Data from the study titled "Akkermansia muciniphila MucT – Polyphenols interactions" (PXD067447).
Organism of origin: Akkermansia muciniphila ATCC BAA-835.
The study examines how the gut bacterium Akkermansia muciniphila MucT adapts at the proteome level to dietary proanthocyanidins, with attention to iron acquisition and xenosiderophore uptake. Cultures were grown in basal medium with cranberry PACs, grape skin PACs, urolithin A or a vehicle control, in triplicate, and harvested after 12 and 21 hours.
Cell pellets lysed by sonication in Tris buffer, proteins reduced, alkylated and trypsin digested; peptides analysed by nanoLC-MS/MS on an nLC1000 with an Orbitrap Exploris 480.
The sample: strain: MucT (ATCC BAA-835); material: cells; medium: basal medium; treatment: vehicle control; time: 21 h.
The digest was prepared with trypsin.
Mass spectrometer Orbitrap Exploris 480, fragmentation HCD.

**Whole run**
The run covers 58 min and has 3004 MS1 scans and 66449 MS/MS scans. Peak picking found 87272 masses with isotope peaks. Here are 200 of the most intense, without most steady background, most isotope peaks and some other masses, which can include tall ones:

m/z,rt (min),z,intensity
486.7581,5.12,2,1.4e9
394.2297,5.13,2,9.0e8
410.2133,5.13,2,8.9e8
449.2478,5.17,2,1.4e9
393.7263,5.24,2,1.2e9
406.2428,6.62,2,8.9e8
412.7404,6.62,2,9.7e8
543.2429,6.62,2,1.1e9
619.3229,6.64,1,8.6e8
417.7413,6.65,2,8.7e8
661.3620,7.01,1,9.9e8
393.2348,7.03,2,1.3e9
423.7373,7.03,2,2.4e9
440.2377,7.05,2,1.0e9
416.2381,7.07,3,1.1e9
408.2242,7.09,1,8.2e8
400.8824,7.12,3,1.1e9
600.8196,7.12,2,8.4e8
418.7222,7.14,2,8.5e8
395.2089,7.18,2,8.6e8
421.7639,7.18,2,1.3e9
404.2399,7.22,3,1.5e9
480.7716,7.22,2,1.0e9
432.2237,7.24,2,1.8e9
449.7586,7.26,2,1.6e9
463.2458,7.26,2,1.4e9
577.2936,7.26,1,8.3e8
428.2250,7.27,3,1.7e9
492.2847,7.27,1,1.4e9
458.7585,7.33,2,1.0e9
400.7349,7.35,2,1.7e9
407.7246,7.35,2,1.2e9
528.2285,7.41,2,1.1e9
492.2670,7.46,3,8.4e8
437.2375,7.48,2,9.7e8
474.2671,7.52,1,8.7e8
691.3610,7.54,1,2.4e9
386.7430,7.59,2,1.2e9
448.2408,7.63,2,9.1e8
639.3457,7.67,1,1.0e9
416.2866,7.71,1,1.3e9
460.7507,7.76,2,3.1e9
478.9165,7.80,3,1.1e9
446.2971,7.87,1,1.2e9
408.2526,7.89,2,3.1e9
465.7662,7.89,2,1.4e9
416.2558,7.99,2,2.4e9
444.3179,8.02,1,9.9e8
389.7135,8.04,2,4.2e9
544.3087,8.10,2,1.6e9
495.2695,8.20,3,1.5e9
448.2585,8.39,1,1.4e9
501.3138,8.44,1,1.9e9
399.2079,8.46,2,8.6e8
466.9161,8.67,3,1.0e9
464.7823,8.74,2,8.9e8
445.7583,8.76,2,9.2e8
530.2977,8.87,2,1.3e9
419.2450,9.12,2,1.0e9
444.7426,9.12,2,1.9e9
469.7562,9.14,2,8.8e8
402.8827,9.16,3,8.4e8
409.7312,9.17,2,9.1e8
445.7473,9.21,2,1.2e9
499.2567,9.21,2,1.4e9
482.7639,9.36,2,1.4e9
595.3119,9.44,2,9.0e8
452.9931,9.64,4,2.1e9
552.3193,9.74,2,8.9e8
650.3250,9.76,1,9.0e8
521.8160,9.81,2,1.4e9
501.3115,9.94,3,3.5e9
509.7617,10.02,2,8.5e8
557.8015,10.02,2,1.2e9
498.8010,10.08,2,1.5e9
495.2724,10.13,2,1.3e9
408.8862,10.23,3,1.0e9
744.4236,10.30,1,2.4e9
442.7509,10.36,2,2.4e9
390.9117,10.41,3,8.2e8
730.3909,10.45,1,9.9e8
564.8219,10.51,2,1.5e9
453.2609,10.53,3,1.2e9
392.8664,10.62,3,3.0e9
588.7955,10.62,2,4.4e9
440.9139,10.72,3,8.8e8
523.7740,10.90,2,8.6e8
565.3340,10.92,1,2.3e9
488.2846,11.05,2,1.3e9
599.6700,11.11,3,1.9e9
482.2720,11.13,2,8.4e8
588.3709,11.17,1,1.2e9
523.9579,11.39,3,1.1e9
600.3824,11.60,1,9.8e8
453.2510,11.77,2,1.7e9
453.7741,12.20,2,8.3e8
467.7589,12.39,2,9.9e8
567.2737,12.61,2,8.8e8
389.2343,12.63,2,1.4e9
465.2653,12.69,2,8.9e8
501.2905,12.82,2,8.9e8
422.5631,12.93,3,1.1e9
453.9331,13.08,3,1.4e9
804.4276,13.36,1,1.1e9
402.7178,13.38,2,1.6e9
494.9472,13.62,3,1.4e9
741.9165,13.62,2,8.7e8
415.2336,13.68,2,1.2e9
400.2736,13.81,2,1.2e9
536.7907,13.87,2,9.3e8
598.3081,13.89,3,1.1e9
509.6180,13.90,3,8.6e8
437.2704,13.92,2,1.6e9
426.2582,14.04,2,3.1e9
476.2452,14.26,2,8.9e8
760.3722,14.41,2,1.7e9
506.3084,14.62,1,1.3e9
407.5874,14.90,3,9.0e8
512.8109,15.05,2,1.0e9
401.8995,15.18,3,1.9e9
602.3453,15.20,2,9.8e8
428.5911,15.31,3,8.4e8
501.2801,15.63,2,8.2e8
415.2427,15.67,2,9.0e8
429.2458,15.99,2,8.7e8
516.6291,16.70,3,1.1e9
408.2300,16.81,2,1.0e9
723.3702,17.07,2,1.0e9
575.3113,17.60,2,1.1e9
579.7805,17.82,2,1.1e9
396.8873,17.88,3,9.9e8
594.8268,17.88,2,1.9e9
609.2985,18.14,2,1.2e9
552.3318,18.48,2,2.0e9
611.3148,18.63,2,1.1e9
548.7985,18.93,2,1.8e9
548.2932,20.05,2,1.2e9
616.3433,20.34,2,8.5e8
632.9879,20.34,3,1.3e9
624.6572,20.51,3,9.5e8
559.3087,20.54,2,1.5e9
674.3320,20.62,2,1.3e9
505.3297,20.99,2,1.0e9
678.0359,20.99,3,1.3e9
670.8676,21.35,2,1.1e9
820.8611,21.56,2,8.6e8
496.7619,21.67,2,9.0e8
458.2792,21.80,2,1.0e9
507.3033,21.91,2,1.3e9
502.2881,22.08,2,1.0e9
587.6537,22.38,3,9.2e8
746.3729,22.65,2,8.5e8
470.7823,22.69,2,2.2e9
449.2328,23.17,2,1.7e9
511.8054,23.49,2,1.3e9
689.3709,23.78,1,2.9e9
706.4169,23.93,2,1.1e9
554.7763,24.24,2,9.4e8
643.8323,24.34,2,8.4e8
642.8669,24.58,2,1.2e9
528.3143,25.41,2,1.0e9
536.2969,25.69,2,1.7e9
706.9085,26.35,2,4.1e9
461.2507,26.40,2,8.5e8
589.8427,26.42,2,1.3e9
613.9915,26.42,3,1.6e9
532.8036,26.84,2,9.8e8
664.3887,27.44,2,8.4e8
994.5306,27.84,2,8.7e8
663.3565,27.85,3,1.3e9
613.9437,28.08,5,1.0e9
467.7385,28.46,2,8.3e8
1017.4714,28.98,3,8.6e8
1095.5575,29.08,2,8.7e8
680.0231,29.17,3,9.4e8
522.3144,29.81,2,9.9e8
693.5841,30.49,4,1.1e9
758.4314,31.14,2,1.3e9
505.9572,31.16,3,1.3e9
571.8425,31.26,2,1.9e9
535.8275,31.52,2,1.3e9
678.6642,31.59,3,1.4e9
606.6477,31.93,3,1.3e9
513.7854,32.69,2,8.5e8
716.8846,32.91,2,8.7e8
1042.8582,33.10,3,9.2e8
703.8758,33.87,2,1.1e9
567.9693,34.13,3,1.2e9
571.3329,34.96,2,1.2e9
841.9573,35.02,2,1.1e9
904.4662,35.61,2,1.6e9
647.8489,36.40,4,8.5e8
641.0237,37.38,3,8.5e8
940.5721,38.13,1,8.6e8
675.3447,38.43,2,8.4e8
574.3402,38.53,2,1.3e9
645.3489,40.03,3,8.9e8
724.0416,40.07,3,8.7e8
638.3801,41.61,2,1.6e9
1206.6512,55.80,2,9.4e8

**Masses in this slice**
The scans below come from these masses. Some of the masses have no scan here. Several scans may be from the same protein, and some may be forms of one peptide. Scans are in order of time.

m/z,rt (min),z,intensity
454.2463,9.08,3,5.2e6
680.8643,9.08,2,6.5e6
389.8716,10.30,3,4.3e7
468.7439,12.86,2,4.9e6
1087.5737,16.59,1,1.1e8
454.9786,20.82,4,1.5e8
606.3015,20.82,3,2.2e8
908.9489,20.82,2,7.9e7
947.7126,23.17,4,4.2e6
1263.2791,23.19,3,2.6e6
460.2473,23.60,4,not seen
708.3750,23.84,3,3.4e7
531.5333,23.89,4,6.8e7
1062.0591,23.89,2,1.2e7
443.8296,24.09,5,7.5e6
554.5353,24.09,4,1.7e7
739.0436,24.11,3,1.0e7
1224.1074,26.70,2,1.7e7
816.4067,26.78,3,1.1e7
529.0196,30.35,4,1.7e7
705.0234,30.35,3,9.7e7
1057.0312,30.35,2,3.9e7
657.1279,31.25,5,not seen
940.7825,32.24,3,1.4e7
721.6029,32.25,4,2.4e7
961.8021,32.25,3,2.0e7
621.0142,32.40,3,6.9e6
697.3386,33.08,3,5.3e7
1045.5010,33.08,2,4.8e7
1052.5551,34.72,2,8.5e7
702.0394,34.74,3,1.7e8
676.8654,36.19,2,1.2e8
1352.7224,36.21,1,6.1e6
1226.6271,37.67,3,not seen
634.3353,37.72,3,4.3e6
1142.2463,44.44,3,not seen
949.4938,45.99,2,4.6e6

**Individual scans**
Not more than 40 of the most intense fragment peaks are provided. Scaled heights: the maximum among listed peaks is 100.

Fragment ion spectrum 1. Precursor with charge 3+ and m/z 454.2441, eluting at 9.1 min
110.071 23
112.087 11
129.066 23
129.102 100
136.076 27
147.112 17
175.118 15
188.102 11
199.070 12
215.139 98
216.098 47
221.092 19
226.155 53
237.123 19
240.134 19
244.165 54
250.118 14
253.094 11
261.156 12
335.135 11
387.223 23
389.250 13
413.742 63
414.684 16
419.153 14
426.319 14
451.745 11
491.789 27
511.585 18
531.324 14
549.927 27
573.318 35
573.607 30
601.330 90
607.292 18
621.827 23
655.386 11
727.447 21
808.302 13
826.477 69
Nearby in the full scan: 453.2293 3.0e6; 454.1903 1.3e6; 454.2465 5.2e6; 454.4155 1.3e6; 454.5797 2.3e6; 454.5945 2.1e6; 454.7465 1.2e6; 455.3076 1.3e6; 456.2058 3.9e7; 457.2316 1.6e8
Suggested sequence: TNYGVPKPDKNK
Reliability: very high, 99%
Source protein: PA14 domain-containing protein (Amuc_1246, B2URI6)
Peak labels: 147.112 (y1+), 261.156 (y2+), 389.250 (y3+), 601.330 (y5+), 826.477 (y7+), 413.742 (y7++), 491.789 (y9++), 573.318 (y10++), 216.098 (b2+), 129.102 (y1-H2O+), 621.827 (y11-NH3++), 199.070 (b2-NH3+), 419.153 (b4-NH3+), 188.102 (a2+), 221.092 (int. YG), 226.155 (int. PK), 335.135 (int. NYG), 136.076 (immonium Y)

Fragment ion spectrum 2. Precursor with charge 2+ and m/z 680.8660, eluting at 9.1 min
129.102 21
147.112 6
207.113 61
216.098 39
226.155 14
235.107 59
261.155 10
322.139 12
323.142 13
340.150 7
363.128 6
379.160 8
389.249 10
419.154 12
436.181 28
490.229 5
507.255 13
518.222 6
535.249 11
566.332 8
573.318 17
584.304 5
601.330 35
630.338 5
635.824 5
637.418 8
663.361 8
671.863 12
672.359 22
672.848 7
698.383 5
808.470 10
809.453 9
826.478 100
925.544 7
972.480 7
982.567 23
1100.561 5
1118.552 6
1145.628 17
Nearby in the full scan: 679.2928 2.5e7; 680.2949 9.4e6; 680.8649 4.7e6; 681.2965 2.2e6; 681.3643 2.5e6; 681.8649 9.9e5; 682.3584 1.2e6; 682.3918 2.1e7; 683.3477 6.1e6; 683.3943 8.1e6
Same neutral mass as scan 1, at another charge and at about the same time. Shared peaks include that scan's b2+, y1+, y2+, y3+, y5+, y7+ and y10++.
Suggested sequence: TNYGVPKPDKNK
Reliability: very high, 99%
Source protein: PA14 domain-containing protein (Amuc_1246, B2URI6)
Peak labels: 147.112 (y1+), 261.155 (y2+), 389.249 (y3+), 601.330 (y5+), 826.478 (y7+), 925.544 (y8+), 982.567 (y9+), 1145.628 (y10+), 573.318 (y10++), 630.338 (y11++), 216.098 (b2+), 379.160 (b3+), 436.181 (b4+), 535.249 (b5+), 972.480 (b9+), 1100.561 (b10+), 129.102 (y1-H2O+), 584.304 (y5-NH3+), 808.470 (y7-H2O+), 809.453 (y7-NH3+), 419.154 (b4-NH3+), 518.222 (b5-NH3+), 507.255 (a5+), 671.863 (prec-H2O++), 226.155 (int. PK), 566.332 (int. PKPDK)

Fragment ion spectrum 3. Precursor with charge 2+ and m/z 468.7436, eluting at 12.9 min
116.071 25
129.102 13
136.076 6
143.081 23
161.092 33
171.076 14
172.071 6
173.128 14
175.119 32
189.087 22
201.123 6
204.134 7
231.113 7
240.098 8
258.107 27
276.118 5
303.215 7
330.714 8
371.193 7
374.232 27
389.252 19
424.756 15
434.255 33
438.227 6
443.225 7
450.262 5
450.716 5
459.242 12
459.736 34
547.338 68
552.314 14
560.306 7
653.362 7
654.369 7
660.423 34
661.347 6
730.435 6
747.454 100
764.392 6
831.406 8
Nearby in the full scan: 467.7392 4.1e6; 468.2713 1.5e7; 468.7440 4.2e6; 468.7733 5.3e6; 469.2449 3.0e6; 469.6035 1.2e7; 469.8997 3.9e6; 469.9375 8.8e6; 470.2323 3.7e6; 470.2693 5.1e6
Suggested sequence: QFTVEQGK
Reliability: high, 90%
Source protein: PA14 domain-containing protein (Amuc_1246, B2URI6)
Peak labels: 204.134 (y2+), 560.306 (y5+), 661.347 (y6+), 129.102 (y1-H2O+), 443.225 (y4-H2O+), 459.736 (prec-H2O++)
Apparently also in the isolation window: STSLLMKR/2 at m/z 468.27, with 175.119 (y1+), 189.087 (b2+), 276.118 (b3+), 303.215 (y2+), 434.255 (y3+), 547.338 (y4+), 660.423 (y5+), 747.454 (y6+)

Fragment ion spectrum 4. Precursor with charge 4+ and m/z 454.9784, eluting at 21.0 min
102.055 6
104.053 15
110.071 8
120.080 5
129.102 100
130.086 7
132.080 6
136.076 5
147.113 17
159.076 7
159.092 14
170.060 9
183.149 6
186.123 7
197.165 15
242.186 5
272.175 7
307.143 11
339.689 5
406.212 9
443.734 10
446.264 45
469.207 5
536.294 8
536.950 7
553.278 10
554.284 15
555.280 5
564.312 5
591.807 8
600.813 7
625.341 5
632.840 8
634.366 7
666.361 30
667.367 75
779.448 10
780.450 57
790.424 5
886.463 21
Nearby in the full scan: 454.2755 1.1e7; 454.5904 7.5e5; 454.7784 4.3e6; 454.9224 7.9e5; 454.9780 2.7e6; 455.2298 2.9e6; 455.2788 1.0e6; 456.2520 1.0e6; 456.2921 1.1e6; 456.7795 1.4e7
Suggested sequence: WLDAMEGKPGNDDLKK
Reliability: high, 90%
Source protein: PA14 domain-containing protein (Amuc_1246, B2URI6)
Peak labels: 147.113 (y1+), 886.463 (y8+), 443.734 (y8++), 536.294 (y10++), 600.813 (y11++), 129.102 (y1-H2O+), 130.086 (y1-NH3+), 591.807 (y11-H2O++), 272.175 (a2+), 102.055 (immonium E), 104.053 (immonium M), 159.092 (immonium W)
Apparently also in the isolation window: KILFVGCK/2 at m/z 454.28, with 242.186 (b2+), 307.143 (y3+), 406.212 (y4+), 553.278 (y5+), 666.361 (y6+), 779.448 (y7+)

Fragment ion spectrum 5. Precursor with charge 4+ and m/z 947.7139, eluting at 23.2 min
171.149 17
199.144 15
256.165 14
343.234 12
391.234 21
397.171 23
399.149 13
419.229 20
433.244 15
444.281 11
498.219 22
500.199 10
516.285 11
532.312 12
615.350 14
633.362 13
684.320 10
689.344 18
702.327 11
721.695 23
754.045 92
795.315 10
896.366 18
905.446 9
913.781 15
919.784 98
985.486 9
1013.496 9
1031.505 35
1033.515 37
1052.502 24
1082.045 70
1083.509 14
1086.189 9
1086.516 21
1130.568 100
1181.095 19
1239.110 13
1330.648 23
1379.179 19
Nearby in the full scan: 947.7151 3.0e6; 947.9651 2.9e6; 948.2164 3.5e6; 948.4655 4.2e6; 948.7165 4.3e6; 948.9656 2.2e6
Suggested sequence: VVGYITPDDAPPSDTPPPPEVQRETSSSSHAETPVK
Reliability: high, 90%
Source protein: PA14 domain-containing protein (Amuc_1246, B2URI6)
Peak labels: 343.234 (y3+), 444.281 (y4+), 1033.515 (y19++), 689.344 (y19+++), 1082.045 (y20++), 721.695 (y20+++), 1130.568 (y21++), 754.045 (y21+++), 1181.095 (y22++), 1330.648 (y25++), 1379.179 (y26++), 919.784 (y26+++), 1052.502 (y30+++), 1086.189 (y31+++), 199.144 (b2+), 256.165 (b3+), 419.229 (b4+), 532.312 (b5+), 633.362 (b6+), 1031.505 (b10+), 615.350 (b6-H2O+), 1013.496 (b10-H2O+), 171.149 (a2+), 391.234 (a4+), 397.171 (int. PPSD), 399.149 (int. PDDA), 433.244 (int. VGYI), 498.219 (int. PPSDT), 1086.516 (y31+++ isotope)

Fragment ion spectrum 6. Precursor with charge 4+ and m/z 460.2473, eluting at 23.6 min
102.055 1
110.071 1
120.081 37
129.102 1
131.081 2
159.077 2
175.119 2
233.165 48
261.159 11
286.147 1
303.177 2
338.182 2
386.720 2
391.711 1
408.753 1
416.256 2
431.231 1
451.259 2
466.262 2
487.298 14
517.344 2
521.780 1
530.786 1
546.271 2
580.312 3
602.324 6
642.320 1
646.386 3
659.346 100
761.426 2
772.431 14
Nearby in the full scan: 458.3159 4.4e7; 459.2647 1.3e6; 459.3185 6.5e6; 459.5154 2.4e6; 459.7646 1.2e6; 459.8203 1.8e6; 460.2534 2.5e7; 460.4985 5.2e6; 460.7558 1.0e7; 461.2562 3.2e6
Suggested sequence: SLHIEPTEDAVETLRK
Reliability: very high, 98%
Source protein: PA14 domain-containing protein (Amuc_1246, B2URI6)
Peak labels: 517.344 (y4+), 646.386 (y5+), 408.753 (y7++), 466.262 (y8++), 530.786 (y9++), 338.182 (b3+), 451.259 (b4+), 580.312 (b5+), 129.102 (y1-H2O+), 521.780 (y9-H2O++), 659.346 (b6-H2O+), 102.055 (immonium E), 110.071 (immonium H)

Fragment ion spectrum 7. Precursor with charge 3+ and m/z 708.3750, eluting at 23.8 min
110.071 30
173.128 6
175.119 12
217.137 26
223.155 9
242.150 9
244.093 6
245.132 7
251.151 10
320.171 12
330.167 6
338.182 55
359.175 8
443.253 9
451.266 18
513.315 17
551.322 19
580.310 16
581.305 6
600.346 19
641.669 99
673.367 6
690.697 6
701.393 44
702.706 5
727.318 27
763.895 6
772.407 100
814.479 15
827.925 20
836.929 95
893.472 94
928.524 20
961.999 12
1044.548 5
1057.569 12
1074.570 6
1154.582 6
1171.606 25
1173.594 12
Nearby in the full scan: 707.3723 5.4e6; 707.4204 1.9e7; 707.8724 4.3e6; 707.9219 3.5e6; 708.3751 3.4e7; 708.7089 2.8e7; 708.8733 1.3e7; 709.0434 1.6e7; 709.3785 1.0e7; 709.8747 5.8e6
Against scan 6, the neutral mass is about 285.14 Da heavier. Recurring here: that scan's b3+, b4+ and b5+. Moved by the same mass, divided by the ion's charge: scan 6's y7++ to 551.322 (y9++ here).
Suggested sequence: SLHIEPTEDAVETLRKER
Reliability: high, 85%
Source protein: PA14 domain-containing protein (Amuc_1246, B2URI6)
Peak labels: 175.119 (y1+), 551.322 (y9++), 772.407 (y13++), 836.929 (y14++), 893.472 (y15++), 961.999 (y16++), 641.669 (y16+++), 338.182 (b3+), 451.266 (b4+), 580.310 (b5+), 763.895 (y13-NH3++), 827.925 (y14-H2O++), 320.171 (b3-H2O+), 173.128 (a2+), 702.706 (prec-NH3+++), 223.155 (int. LH-CO), 251.151 (int. LH), 330.167 (int. VET), 443.253 (int. VETL), 110.071 (immonium H)
Apparently also in the isolation window: MINENLTSPQLR/2 at m/z 708.37, with 245.132 (b2+), 359.175 (b3+), 513.315 (y4+), 600.346 (y5+), 701.393 (y6+), 814.479 (y7+), 928.524 (y8+), 1057.569 (y9+), 1171.606 (y10+)

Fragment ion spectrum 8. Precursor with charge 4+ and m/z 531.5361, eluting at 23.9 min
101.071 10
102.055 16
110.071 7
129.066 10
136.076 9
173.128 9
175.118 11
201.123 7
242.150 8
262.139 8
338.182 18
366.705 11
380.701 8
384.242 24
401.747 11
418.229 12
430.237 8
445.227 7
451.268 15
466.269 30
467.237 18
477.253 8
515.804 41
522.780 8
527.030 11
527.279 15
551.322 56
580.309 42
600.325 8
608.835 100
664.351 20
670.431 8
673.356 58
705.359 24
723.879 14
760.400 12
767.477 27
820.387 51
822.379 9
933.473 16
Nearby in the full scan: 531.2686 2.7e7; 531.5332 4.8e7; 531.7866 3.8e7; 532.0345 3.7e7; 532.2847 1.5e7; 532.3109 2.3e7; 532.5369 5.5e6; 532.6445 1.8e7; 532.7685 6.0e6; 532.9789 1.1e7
Same neutral mass as scan 7, in a different charge state and at about the same time. Recurring here: scan 7's b3+, b4+, b5+, y1+ and y9++.
Suggested sequence: SLHIEPTEDAVETLRKER
Reliability: high, 90%
Source protein: PA14 domain-containing protein (Amuc_1246, B2URI6)
Peak labels: 175.118 (y1+), 401.747 (y6++), 466.269 (y7++), 515.804 (y8++), 551.322 (y9++), 608.835 (y10++), 673.356 (y11++), 723.879 (y12++), 201.123 (b2+), 338.182 (b3+), 451.268 (b4+), 580.309 (b5+), 600.325 (y10-NH3++), 664.351 (y11-H2O++), 760.400 (b7-H2O+), 380.701 (b7-H2O++), 445.227 (b8-H2O++), 173.128 (a2+), 527.030 (prec-H2O++++), 527.279 (prec-NH3++++), 102.055 (immonium E), 110.071 (immonium H)

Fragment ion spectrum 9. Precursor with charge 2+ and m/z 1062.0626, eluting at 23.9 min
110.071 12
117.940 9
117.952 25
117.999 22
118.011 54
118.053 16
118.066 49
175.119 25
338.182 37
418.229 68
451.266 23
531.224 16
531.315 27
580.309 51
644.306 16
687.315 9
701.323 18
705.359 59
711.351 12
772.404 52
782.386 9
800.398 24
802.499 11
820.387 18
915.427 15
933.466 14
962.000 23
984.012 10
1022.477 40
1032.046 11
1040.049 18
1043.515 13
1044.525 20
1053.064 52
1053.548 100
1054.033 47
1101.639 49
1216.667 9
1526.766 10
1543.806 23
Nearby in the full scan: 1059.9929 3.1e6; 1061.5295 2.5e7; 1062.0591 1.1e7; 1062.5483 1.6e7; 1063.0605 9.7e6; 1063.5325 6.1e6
Same neutral mass as scan 8, in a different charge state and at about the same time. Recurring here: that scan's b3+, b4+, b5+ and y1+.
Suggested sequence: SLHIEPTEDAVETLRKER
Reliability: high, 90%
Source protein: PA14 domain-containing protein (Amuc_1246, B2URI6)
Peak labels: 175.119 (y1+), 1101.639 (y9+), 1216.667 (y10+), 1543.806 (y13+), 772.404 (y13++), 962.000 (y16++), 338.182 (b3+), 451.266 (b4+), 580.309 (b5+), 1022.477 (b9+), 1053.548 (prec-NH3++), 110.071 (immonium H)

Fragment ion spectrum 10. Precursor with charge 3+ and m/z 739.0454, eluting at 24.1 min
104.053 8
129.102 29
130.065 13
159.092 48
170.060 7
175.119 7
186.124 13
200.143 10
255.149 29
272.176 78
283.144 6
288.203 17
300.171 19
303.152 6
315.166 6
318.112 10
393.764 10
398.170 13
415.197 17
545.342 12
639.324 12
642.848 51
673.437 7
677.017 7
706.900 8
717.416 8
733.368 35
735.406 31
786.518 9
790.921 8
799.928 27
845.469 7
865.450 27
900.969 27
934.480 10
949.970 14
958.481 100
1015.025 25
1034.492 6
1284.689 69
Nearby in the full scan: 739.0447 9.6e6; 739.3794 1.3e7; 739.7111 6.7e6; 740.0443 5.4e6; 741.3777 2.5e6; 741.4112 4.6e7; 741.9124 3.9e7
Relative to scan 4, the neutral mass is about 398.23 Da heavier. Shifted by that mass, divided by the ion's charge: that scan's y1+ to 545.342 (y4+ here), y8+ to 1284.689 (y11+ here), y8++ to 642.848 (y11++ here), y10++ to 735.406 (y13++ here), y11++ to 799.928 (y14++ here).
Suggested sequence: WLDAMEGKPGNDDLKKELR
Reliability: very high, 99%
Source protein: PA14 domain-containing protein (Amuc_1246, B2URI6)
Peak labels: 175.119 (y1+), 288.203 (y2+), 545.342 (y4+), 673.437 (y5+), 786.518 (y6+), 393.764 (y6++), 1284.689 (y11+), 642.848 (y11++), 706.900 (y12++), 735.406 (y13++), 799.928 (y14++), 865.450 (y15++), 900.969 (y16++), 958.481 (y17++), 639.324 (y17+++), 1015.025 (y18++), 677.017 (y18+++), 300.171 (b2+), 415.197 (b3+), 790.921 (y14-H2O++), 949.970 (y17-NH3++), 272.176 (a2+), 733.368 (prec-NH3+++), 186.124 (int. GK), 315.166 (int. EGK), 318.112 (int. DAM), 104.053 (immonium M), 159.092 (immonium W)

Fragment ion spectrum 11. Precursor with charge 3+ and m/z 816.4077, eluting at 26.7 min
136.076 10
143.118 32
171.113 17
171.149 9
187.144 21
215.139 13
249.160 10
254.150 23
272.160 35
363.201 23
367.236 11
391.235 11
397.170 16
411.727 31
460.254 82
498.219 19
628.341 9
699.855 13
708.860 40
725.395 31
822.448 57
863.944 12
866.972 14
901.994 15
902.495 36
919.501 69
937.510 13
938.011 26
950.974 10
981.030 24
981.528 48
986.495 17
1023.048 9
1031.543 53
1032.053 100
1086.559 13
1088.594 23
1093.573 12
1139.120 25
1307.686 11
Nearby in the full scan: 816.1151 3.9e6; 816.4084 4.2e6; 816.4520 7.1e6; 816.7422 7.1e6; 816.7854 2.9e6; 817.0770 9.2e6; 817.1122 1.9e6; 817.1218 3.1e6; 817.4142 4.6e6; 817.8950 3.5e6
Against scan 5, the neutral mass is about 1340.63 Da lighter. Moved by the same mass, divided by the ion's charge: scan 5's y19++ to 363.201 (y6++ here), y20++ to 411.727 (y7++ here), y21++ to 460.254 (y8++ here), y26++ to 708.860 (y13++ here).
Suggested sequence: VVGYITPDDAPPSDTPPPPEVQR
Reliability: low, 60%
Source protein: PA14 domain-containing protein (Amuc_1246, B2URI6), if the peptide is right
Peak labels: 628.341 (y5+), 725.395 (y6+), 363.201 (y6++), 822.448 (y7+), 411.727 (y7++), 919.501 (y8+), 460.254 (y8++), 708.860 (y13++), 699.855 (y13-H2O++), 171.149 (a2+), 397.170 (int. PPSD), 498.219 (int. PPSDT), 136.076 (immonium Y)

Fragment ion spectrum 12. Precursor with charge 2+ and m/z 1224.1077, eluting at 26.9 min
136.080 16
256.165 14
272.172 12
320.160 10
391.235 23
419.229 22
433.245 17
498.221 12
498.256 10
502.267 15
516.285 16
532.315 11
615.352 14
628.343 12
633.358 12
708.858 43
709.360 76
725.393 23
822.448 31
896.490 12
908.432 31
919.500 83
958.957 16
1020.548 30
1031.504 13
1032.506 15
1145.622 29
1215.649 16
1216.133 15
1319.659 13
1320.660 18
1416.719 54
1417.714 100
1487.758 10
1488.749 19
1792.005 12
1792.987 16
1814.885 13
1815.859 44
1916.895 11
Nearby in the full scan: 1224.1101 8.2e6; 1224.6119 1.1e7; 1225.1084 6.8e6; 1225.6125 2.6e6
Compared with scan 5, this peptide measures about 1340.63 Da lighter. The peaks in common include scan 5's b3+, b4+, b5+, b6+ and b10+. Shifted by that mass, divided by the ion's charge: scan 5's y26++ to 708.858 (y13++ here).
Suggested sequence: VVGYITPDDAPPSDTPPPPEVQR
Reliability: very high, 99%
Source protein: PA14 domain-containing protein (Amuc_1246, B2URI6)
Peak labels: 628.343 (y5+), 725.393 (y6+), 822.448 (y7+), 919.500 (y8+), 1020.548 (y9+), 1319.659 (y12+), 1416.719 (y13+), 708.858 (y13++), 1487.758 (y14+), 256.165 (b3+), 419.229 (b4+), 532.315 (b5+), 633.358 (b6+), 1031.504 (b10+), 615.352 (b6-H2O+), 391.235 (a4+), 320.160 (int. VGY), 433.245 (int. VGYI), 498.221 (int. PPSDT), 1032.506 (b10+ isotope), 1320.660 (y12+ isotope), 1488.749 (y14+ isotope)

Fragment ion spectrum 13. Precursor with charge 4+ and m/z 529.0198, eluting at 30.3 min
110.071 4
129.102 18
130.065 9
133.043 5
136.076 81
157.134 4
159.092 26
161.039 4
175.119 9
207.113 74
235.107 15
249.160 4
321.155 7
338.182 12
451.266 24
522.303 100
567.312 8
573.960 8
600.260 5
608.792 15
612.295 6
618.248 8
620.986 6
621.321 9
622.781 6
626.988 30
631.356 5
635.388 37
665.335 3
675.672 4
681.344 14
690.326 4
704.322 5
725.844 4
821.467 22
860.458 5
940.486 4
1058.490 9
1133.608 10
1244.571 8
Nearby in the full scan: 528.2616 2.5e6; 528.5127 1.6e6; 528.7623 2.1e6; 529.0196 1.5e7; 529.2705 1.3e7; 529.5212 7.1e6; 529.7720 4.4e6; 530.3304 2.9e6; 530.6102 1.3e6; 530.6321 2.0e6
Suggested sequence: AYGCDDKVKPSQWLAIYR
Reliability: very high, 99%
Source protein: PA14 domain-containing protein (Amuc_1246, B2URI6)
Peak labels: 175.119 (y1+), 338.182 (y2+), 451.266 (y3+), 522.303 (y4+), 635.388 (y5+), 821.467 (y6+), 1133.608 (y9+), 567.312 (y9++), 631.356 (y10++), 626.988 (y16+++), 681.344 (y17+++), 235.107 (b2+), 321.155 (y2-NH3+), 207.113 (a2+), 133.043 (int. GC-CO), 161.039 (int. GC), 136.076 (immonium Y), 159.092 (immonium W)

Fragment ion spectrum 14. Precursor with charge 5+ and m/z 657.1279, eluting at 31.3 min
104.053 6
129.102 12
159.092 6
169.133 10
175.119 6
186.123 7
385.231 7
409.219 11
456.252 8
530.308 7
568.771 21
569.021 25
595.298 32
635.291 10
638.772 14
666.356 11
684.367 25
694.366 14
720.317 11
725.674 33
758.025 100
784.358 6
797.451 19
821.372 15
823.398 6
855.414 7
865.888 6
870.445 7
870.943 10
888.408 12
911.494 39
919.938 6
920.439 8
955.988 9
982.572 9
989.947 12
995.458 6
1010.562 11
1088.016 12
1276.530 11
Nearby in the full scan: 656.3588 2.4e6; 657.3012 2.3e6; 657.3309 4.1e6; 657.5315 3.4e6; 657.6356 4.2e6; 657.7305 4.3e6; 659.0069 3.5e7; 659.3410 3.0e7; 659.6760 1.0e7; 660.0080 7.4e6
Suggested sequence: ELREVGINVPPVTFYKYSSSGHWNNTMR
Reliability: high, 90%
Source protein: PA14 domain-containing protein (Amuc_1246, B2URI6)
Peak labels: 175.119 (y1+), 635.291 (y5+), 821.372 (y6+), 638.772 (y11++), 784.358 (y13++), 865.888 (y14++), 989.947 (y16++), 1088.016 (y18++), 725.674 (y18+++), 758.025 (y19+++), 684.367 (b6+), 797.451 (b7+), 911.494 (b8+), 456.252 (b8++), 1010.562 (b9+), 666.356 (b6-H2O+), 982.572 (a9+), 104.053 (immonium M), 159.092 (immonium W)

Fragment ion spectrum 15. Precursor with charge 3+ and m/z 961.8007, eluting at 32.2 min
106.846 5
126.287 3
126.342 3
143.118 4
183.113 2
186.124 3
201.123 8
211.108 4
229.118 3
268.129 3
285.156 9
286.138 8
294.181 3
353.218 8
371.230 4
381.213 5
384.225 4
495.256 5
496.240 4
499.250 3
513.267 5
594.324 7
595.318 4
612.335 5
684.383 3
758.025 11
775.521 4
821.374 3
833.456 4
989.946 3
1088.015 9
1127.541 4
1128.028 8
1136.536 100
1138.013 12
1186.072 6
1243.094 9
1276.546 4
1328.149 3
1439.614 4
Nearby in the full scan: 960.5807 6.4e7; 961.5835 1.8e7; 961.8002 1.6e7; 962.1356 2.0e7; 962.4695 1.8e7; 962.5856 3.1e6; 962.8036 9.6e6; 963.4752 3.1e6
Against scan 14, this peptide measures about 398.22 Da lighter. Recurring here: scan 14's y6+, y16++ and y18++. Moved by the same mass: that scan's b6+ to 286.138 (b3+ here), b8+ to 513.267 (b5+ here), b9+ to 612.335 (b6+ here).
Suggested sequence: EVGINVPPVTFYKYSSSGHWNNTMR
Reliability: high, 90%
Source protein: PA14 domain-containing protein (Amuc_1246, B2URI6)
Peak labels: 821.374 (y6+), 1276.546 (y11+), 1439.614 (y12+), 989.946 (y16++), 1088.015 (y18++), 1136.536 (y19++), 1186.072 (y20++), 1243.094 (y21++), 1328.149 (y23++), 229.118 (b2+), 286.138 (b3+), 513.267 (b5+), 612.335 (b6+), 1127.541 (y19-H2O++), 1128.028 (y19-NH3++), 211.108 (b2-H2O+), 268.129 (b3-H2O+), 381.213 (b4-H2O+), 495.256 (b5-H2O+), 496.240 (b5-NH3+), 594.324 (b6-H2O+), 595.318 (b6-NH3+), 201.123 (a2+), 285.156 (int. GIN), 294.181 (int. VPP), 384.225 (int. VGIN)

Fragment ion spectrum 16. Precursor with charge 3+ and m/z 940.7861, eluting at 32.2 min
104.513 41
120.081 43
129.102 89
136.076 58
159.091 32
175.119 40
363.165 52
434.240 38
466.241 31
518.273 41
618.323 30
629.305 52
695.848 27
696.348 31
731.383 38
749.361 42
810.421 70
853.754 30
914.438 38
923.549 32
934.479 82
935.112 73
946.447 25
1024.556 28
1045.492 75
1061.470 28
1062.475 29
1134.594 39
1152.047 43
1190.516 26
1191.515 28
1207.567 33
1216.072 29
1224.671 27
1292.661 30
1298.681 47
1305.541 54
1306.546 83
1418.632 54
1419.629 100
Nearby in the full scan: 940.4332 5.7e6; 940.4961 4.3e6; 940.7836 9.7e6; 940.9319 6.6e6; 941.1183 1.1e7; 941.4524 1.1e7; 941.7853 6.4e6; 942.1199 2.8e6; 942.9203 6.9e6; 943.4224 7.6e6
Suggested sequence: FNKQNVFDYGWESASLGKMTANNAK
Reliability: high, 90%
Source protein: PA14 domain-containing protein (Amuc_1246, B2URI6)
Peak labels: 618.323 (y6+), 749.361 (y7+), 934.479 (y9+), 1134.594 (y11+), 1292.661 (y13+), 914.438 (y17++), 1045.492 (y19++), 1152.047 (y21++), 1216.072 (y22++), 853.754 (y23+++), 518.273 (b4+), 731.383 (b6+), 129.102 (y1-H2O+), 1207.567 (y22-NH3++), 935.112 (prec-NH3+++), 120.081 (immonium F), 136.076 (immonium Y), 159.091 (immonium W)
Apparently also in the isolation window: AAYGVLDEDSMVYYQR/2 at m/z 940.43, with 175.119 (y1+), 363.165 (b4+), 466.241 (y3+), 629.305 (y4+), 946.447 (y7+), 1061.470 (y8+), 1190.516 (y9+), 1305.541 (y10+), 1418.632 (y11+)

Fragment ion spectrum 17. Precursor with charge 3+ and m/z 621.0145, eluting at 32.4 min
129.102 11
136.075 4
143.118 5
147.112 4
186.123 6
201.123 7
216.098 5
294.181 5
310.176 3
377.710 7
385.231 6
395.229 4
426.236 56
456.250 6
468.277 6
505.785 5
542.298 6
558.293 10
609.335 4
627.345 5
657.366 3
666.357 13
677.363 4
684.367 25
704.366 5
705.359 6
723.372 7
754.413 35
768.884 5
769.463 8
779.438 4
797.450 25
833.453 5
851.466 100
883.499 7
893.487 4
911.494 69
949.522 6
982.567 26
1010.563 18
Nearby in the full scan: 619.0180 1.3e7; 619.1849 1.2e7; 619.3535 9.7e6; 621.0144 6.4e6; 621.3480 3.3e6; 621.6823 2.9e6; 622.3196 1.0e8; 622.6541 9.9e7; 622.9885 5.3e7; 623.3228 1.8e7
Compared with scan 14, this peptide measures about 1420.58 Da lighter. Recurring here: scan 14's b6+, b7+, b8+, b8++ and b9+.
Suggested sequence: ELREVGINVPPVTFYK
Reliability: very high, 99%
Source protein: PA14 domain-containing protein (Amuc_1246, B2URI6)
Peak labels: 147.112 (y1+), 310.176 (y2+), 558.293 (y4+), 657.366 (y5+), 754.413 (y6+), 377.710 (y6++), 851.466 (y7+), 426.236 (y7++), 627.345 (b5+), 684.367 (b6+), 797.450 (b7+), 911.494 (b8+), 456.250 (b8++), 1010.563 (b9+), 505.785 (b9++), 129.102 (y1-H2O+), 833.453 (y7-H2O+), 609.335 (b5-H2O+), 666.357 (b6-H2O+), 779.438 (b7-H2O+), 893.487 (b8-H2O+), 883.499 (a8+), 982.567 (a9+), 201.123 (int. VT), 294.181 (int. VPP), 395.229 (int. PPVT), 542.298 (int. PPVTF), 705.359 (int. PPVTFY), 136.075 (immonium Y)

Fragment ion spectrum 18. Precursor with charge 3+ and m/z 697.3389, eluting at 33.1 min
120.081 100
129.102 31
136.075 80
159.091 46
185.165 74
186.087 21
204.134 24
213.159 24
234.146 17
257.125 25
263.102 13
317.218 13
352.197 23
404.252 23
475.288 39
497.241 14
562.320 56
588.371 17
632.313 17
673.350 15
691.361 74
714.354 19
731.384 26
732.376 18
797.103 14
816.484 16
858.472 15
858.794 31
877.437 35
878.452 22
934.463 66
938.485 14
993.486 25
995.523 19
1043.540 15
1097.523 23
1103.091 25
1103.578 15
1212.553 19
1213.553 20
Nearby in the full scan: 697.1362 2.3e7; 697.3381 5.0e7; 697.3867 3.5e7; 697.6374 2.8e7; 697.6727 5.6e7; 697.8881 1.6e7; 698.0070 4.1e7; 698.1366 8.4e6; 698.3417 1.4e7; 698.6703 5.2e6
Relative to scan 16, this peptide measures about 730.34 Da lighter. Recurring here: scan 16's b6+. Moved by the same mass: scan 16's y9+ to 204.134 (y2+ here), y11+ to 404.252 (y4+ here), y13+ to 562.320 (y6+ here).
Suggested sequence: FNKQNVFDYGWESASLGK
Reliability: very high, 99%
Source protein: PA14 domain-containing protein (Amuc_1246, B2URI6)
Peak labels: 204.134 (y2+), 317.218 (y3+), 404.252 (y4+), 475.288 (y5+), 562.320 (y6+), 691.361 (y7+), 877.437 (y8+), 934.463 (y9+), 1097.523 (y10+), 1212.553 (y11+), 632.313 (b5+), 731.384 (b6+), 878.452 (b7+), 993.486 (b8+), 497.241 (b8++), 1213.553 (b10+), 129.102 (y1-H2O+), 673.350 (y7-H2O+), 714.354 (b6-NH3+), 263.102 (int. FD), 120.081 (immonium F), 136.075 (immonium Y), 159.091 (immonium W)

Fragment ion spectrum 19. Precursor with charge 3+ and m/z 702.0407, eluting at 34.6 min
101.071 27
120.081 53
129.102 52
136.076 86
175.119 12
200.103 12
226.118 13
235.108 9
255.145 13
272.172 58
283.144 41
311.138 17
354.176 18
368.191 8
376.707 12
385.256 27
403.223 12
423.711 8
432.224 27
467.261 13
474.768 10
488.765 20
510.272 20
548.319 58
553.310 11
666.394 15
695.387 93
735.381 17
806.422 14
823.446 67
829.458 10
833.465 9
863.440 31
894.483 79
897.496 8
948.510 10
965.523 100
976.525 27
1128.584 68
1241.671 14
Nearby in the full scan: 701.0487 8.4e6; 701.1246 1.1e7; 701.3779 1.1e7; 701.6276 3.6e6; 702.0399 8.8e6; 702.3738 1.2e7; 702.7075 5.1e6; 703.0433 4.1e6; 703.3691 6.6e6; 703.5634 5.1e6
Suggested sequence: FYKAPQQLYAAQFYIPR
Reliability: very high, 99%
Source protein: PA14 domain-containing protein (Amuc_1246, B2URI6)
Peak labels: 175.119 (y1+), 272.172 (y2+), 385.256 (y3+), 548.319 (y4+), 695.387 (y5+), 823.446 (y6+), 894.483 (y7+), 965.523 (y8+), 1128.584 (y9+), 1241.671 (y10+), 897.496 (y15++), 311.138 (b2+), 510.272 (b4+), 735.381 (b6+), 368.191 (b6++), 863.440 (b7+), 432.224 (b7++), 976.525 (b8+), 488.765 (b8++), 255.145 (y2-NH3+), 806.422 (y6-NH3+), 423.711 (b7-NH3++), 283.144 (a2+), 200.103 (int. AQ), 226.118 (int. PQ), 235.108 (int. YA), 354.176 (int. PQQ), 467.261 (int. PQQL), 101.071 (immonium Q), 120.081 (immonium F), 136.076 (immonium Y)

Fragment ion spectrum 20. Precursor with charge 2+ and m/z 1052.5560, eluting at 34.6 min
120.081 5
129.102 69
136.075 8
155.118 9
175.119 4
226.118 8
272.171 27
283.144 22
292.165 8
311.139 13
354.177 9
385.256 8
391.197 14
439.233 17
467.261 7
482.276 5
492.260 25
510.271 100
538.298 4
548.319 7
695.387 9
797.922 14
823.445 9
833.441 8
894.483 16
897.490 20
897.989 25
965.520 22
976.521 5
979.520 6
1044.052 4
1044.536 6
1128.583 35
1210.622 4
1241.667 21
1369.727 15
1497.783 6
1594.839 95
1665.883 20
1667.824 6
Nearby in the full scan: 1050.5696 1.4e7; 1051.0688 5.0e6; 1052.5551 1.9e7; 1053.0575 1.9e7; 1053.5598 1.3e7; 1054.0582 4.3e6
Same neutral mass as scan 19, in a different charge state and at about the same time. Recurring here: that scan's y4+, y5+, y6+, y7+, y8+, y9+, y10+ and y15++.
Suggested sequence: FYKAPQQLYAAQFYIPR
Reliability: very high, 99%
Source protein: PA14 domain-containing protein (Amuc_1246, B2URI6)
Peak labels: 175.119 (y1+), 272.171 (y2+), 385.256 (y3+), 548.319 (y4+), 695.387 (y5+), 823.445 (y6+), 894.483 (y7+), 965.520 (y8+), 1128.583 (y9+), 1241.667 (y10+), 1369.727 (y11+), 1497.783 (y12+), 1594.839 (y13+), 797.922 (y13++), 1665.883 (y14+), 833.441 (y14++), 897.490 (y15++), 311.139 (b2+), 439.233 (b3+), 510.271 (b4+), 976.521 (b8+), 1210.622 (b10+), 492.260 (b4-H2O+), 283.144 (a2+), 482.276 (a4+), 226.118 (int. PQ), 292.165 (int. YK), 354.177 (int. PQQ), 467.261 (int. PQQL), 120.081 (immonium F), 136.075 (immonium Y), 897.989 (y15++ isotope)

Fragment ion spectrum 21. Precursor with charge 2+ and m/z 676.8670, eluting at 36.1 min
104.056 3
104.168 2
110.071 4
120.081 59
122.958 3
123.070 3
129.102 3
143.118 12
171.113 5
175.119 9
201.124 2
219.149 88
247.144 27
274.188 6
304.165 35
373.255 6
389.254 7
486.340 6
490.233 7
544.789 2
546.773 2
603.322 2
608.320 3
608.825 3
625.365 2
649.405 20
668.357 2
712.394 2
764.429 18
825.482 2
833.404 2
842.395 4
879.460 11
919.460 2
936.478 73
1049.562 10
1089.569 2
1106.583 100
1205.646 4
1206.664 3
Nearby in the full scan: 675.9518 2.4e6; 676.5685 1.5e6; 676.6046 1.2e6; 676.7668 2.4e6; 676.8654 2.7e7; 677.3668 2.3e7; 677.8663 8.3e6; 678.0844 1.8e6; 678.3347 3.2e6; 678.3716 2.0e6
Suggested sequence: FVGLGDDYLVVR
Reliability: very high, 99%
Source protein: PA14 domain-containing protein (Amuc_1246, B2URI6)
Peak labels: 175.119 (y1+), 274.188 (y2+), 373.255 (y3+), 486.340 (y4+), 649.405 (y5+), 764.429 (y6+), 879.460 (y7+), 936.478 (y8+), 1049.562 (y9+), 1106.583 (y10+), 1205.646 (y11+), 247.144 (b2+), 304.165 (b3+), 919.460 (y8-NH3+), 544.789 (y10-H2O++), 219.149 (a2+), 668.357 (prec-NH3++), 143.118 (int. GL-CO), 171.113 (int. GL), 120.081 (immonium F)

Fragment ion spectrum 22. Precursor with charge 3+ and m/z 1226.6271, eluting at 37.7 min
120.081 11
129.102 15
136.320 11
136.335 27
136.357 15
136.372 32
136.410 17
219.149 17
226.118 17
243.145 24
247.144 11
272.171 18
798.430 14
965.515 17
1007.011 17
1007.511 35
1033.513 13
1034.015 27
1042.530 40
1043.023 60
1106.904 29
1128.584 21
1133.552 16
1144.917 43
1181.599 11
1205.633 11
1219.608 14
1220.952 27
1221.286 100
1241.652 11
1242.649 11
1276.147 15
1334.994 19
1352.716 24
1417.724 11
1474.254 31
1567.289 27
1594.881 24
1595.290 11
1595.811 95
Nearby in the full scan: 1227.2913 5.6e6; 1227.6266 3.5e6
Relative to scan 19, this peptide measures about 1573.76 Da heavier. The peaks in common include scan 19's y2+, y8+, y9+ and y10+.
Suggested sequence: FVNKGWNESELNRFYKAPQQLYAAQFYIPR
Reliability: high, 90%
Source protein: PA14 domain-containing protein (Amuc_1246, B2URI6)
Peak labels: 272.171 (y2+), 965.515 (y8+), 1128.584 (y9+), 1241.652 (y10+), 1595.290 (y26++), 247.144 (b2+), 1007.011 (b16++), 1042.530 (b17++), 1352.716 (y11-NH3+), 1033.513 (b17-H2O++), 1034.015 (b17-NH3++), 219.149 (a2+), 1220.952 (prec-NH3+++), 120.081 (immonium F), 1007.511 (b16++ isotope), 1043.023 (b17++ isotope), 1221.286 (prec-NH3+++ isotope), 1242.649 (y10+ isotope)

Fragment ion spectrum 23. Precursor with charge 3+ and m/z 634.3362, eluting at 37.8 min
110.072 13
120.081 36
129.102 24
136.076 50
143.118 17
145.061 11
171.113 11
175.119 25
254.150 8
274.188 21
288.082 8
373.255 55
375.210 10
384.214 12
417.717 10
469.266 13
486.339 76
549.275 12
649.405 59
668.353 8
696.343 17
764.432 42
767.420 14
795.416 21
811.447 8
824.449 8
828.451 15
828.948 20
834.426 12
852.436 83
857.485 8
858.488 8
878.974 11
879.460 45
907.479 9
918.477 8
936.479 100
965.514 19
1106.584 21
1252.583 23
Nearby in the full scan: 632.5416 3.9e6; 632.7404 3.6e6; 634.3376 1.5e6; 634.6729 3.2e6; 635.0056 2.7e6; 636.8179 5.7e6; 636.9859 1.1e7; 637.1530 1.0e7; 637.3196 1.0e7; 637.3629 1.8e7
Compared with scan 21, the neutral mass is about 548.27 Da heavier. The peaks in common include that scan's y2+, y3+, y4+, y5+, y6+, y7+, y8+ and y10+. Moved by the same mass: scan 21's b2+ to 795.416 (b7+ here), b3+ to 852.436 (b8+ here).
Suggested sequence: SGTFRFVGLGDDYLVVR
Reliability: very high, 99%
Source protein: PA14 domain-containing protein (Amuc_1246, B2URI6)
Peak labels: 175.119 (y1+), 274.188 (y2+), 373.255 (y3+), 486.339 (y4+), 649.405 (y5+), 764.432 (y6+), 879.460 (y7+), 936.479 (y8+), 1106.584 (y10+), 828.451 (y14++), 878.974 (y15++), 907.479 (y16++), 145.061 (b2+), 549.275 (b5+), 696.343 (b6+), 795.416 (b7+), 852.436 (b8+), 965.514 (b9+), 1252.583 (b12+), 918.477 (y8-H2O+), 668.353 (y12-NH3++), 834.426 (b8-H2O+), 417.717 (b8-H2O++), 767.420 (a7+), 143.118 (int. GL-CO), 171.113 (int. GL), 288.082 (int. GDD), 120.081 (immonium F), 136.076 (immonium Y), 828.948 (y14++ isotope)

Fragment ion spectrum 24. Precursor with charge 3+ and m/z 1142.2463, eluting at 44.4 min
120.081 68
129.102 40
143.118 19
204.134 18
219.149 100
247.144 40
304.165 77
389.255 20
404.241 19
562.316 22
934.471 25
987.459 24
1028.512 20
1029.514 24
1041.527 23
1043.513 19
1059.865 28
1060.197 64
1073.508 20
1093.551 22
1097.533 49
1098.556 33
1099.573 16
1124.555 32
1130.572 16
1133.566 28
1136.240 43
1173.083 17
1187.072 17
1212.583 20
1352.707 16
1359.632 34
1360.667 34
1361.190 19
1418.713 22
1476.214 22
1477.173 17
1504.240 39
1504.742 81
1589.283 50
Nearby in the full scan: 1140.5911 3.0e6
Suggested sequence: FVGLGDDYLVVRFNKQNVFDYGWESASLGK selected as M+1
Reliability: moderate, 75%
Runners-up: FVGLGDDYLVVRFNKQN(+0.98)VFDYGWESASLGK, very low, 5%; FVGLGDDYLVVRFN(+0.98)KQNVFDYGWESASLGK, very low, 5%
The 1 Da shift has two readings: isotope or deamidation.
Source protein: PA14 domain-containing protein (Amuc_1246, B2URI6)
Peak labels under the best match: 204.134 (y2+), 562.316 (y6+), 934.471 (y9+), 1097.533 (y10+), 1359.632 (y12+), 1173.083 (y20++), 1504.240 (y26++), 1589.283 (y28++), 1059.865 (y28+++), 247.144 (b2+), 304.165 (b3+), 129.102 (y1-H2O+), 219.149 (a2+), 1136.240 (prec-NH3+++), 120.081 (immonium F), 1060.197 (y28+++ isotope), 1504.742 (y26++ isotope)

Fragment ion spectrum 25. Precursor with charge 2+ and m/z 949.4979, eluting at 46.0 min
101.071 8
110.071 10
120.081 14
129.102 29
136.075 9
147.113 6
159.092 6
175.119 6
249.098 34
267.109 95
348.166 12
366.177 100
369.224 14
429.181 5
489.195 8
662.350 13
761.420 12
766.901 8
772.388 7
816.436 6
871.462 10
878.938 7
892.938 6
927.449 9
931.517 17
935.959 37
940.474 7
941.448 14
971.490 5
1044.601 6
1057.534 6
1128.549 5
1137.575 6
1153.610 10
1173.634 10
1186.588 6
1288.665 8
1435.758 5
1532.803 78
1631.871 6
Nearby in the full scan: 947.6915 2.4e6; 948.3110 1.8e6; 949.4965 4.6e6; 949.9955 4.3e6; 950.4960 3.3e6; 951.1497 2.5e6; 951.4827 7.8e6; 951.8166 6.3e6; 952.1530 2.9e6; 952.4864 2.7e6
Suggested sequence: EHVPFDEIGIVWESIK
Reliability: high, 90%
Source protein: PA14 domain-containing protein (Amuc_1246, B2URI6)
Peak labels: 147.113 (y1+), 662.350 (y5+), 761.420 (y6+), 931.517 (y8+), 1044.601 (y9+), 1173.634 (y10+), 1288.665 (y11+), 1435.758 (y12+), 1532.803 (y13+), 766.901 (y13++), 1631.871 (y14+), 816.436 (y14++), 267.109 (b2+), 366.177 (b3+), 1137.575 (b10+), 129.102 (y1-H2O+), 249.098 (b2-H2O+), 348.166 (b3-H2O+), 940.474 (prec-H2O++), 489.195 (int. PFDE), 110.071 (immonium H), 120.081 (immonium F), 159.092 (immonium W)

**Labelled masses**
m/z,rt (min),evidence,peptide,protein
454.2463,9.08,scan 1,TNYGVPKPDKNK,PA14 domain-containing protein (B2URI6)
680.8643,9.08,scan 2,TNYGVPKPDKNK,PA14 domain-containing protein (B2URI6)
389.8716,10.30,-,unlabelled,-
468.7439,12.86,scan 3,QFTVEQGK,PA14 domain-containing protein (B2URI6)
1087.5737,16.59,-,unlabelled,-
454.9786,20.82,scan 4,WLDAMEGKPGNDDLKK,PA14 domain-containing protein (B2URI6)
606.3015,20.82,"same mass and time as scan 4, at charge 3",WLDAMEGKPGNDDLKK,PA14 domain-containing protein (B2URI6)
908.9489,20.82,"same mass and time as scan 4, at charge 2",WLDAMEGKPGNDDLKK,PA14 domain-containing protein (B2URI6)
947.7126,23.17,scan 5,VVGYITPDDAPPSDTPPPPEVQRETSSSSHAETPVK,PA14 domain-containing protein (B2URI6)
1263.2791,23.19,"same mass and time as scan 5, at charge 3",VVGYITPDDAPPSDTPPPPEVQRETSSSSHAETPVK,PA14 domain-containing protein (B2URI6)
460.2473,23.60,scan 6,SLHIEPTEDAVETLRK,PA14 domain-containing protein (B2URI6)
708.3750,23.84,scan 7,SLHIEPTEDAVETLRKER,PA14 domain-containing protein (B2URI6)
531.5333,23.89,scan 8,SLHIEPTEDAVETLRKER,PA14 domain-containing protein (B2URI6)
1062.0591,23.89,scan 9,SLHIEPTEDAVETLRKER,PA14 domain-containing protein (B2URI6)
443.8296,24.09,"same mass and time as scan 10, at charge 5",WLDAMEGKPGNDDLKKELR,PA14 domain-containing protein (B2URI6)
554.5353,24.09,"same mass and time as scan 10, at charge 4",WLDAMEGKPGNDDLKKELR,PA14 domain-containing protein (B2URI6)
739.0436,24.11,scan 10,WLDAMEGKPGNDDLKKELR,PA14 domain-containing protein (B2URI6)
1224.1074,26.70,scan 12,VVGYITPDDAPPSDTPPPPEVQR,PA14 domain-containing protein (B2URI6)
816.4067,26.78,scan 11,VVGYITPDDAPPSDTPPPPEVQR (uncertain),"PA14 domain-containing protein (B2URI6), if the peptide is right"
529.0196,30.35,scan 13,AYGCDDKVKPSQWLAIYR,PA14 domain-containing protein (B2URI6)
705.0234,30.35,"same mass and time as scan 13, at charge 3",AYGCDDKVKPSQWLAIYR,PA14 domain-containing protein (B2URI6)
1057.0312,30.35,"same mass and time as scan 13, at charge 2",AYGCDDKVKPSQWLAIYR,PA14 domain-containing protein (B2URI6)
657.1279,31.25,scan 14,ELREVGINVPPVTFYKYSSSGHWNNTMR,PA14 domain-containing protein (B2URI6)
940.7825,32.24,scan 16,FNKQNVFDYGWESASLGKMTANNAK,PA14 domain-containing protein (B2URI6)
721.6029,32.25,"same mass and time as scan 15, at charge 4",EVGINVPPVTFYKYSSSGHWNNTMR,PA14 domain-containing protein (B2URI6)
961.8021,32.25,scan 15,EVGINVPPVTFYKYSSSGHWNNTMR,PA14 domain-containing protein (B2URI6)
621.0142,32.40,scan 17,ELREVGINVPPVTFYK,PA14 domain-containing protein (B2URI6)
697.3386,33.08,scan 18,FNKQNVFDYGWESASLGK,PA14 domain-containing protein (B2URI6)
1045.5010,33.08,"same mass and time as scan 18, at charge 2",FNKQNVFDYGWESASLGK,PA14 domain-containing protein (B2URI6)
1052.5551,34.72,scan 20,FYKAPQQLYAAQFYIPR,PA14 domain-containing protein (B2URI6)
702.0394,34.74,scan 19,FYKAPQQLYAAQFYIPR,PA14 domain-containing protein (B2URI6)
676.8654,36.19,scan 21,FVGLGDDYLVVR,PA14 domain-containing protein (B2URI6)
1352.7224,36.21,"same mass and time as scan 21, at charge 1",FVGLGDDYLVVR,PA14 domain-containing protein (B2URI6)
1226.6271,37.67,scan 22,FVNKGWNESELNRFYKAPQQLYAAQFYIPR,PA14 domain-containing protein (B2URI6)
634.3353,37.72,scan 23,SGTFRFVGLGDDYLVVR,PA14 domain-containing protein (B2URI6)
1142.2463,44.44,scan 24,FVGLGDDYLVVRFNKQNVFDYGWESASLGK selected as M+1 (uncertain),PA14 domain-containing protein (B2URI6)
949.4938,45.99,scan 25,EHVPFDEIGIVWESIK,PA14 domain-containing protein (B2URI6)

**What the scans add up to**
- Scans 1, 2, 3, 4, 5, 6, 7, 8, 9, 10, 12, 13, 14, 15, 16, 17, 18, 19, 20, 21, 22, 23, 24 and 25: 20 peptides of PA14 domain-containing protein (Amuc_1246, B2URI6). These scans cover residues 2-19, 56-91, 180-209, 218-235, 243-328, 335-342 and 388-415 of its 415 residues. Scan 11 may belong here too.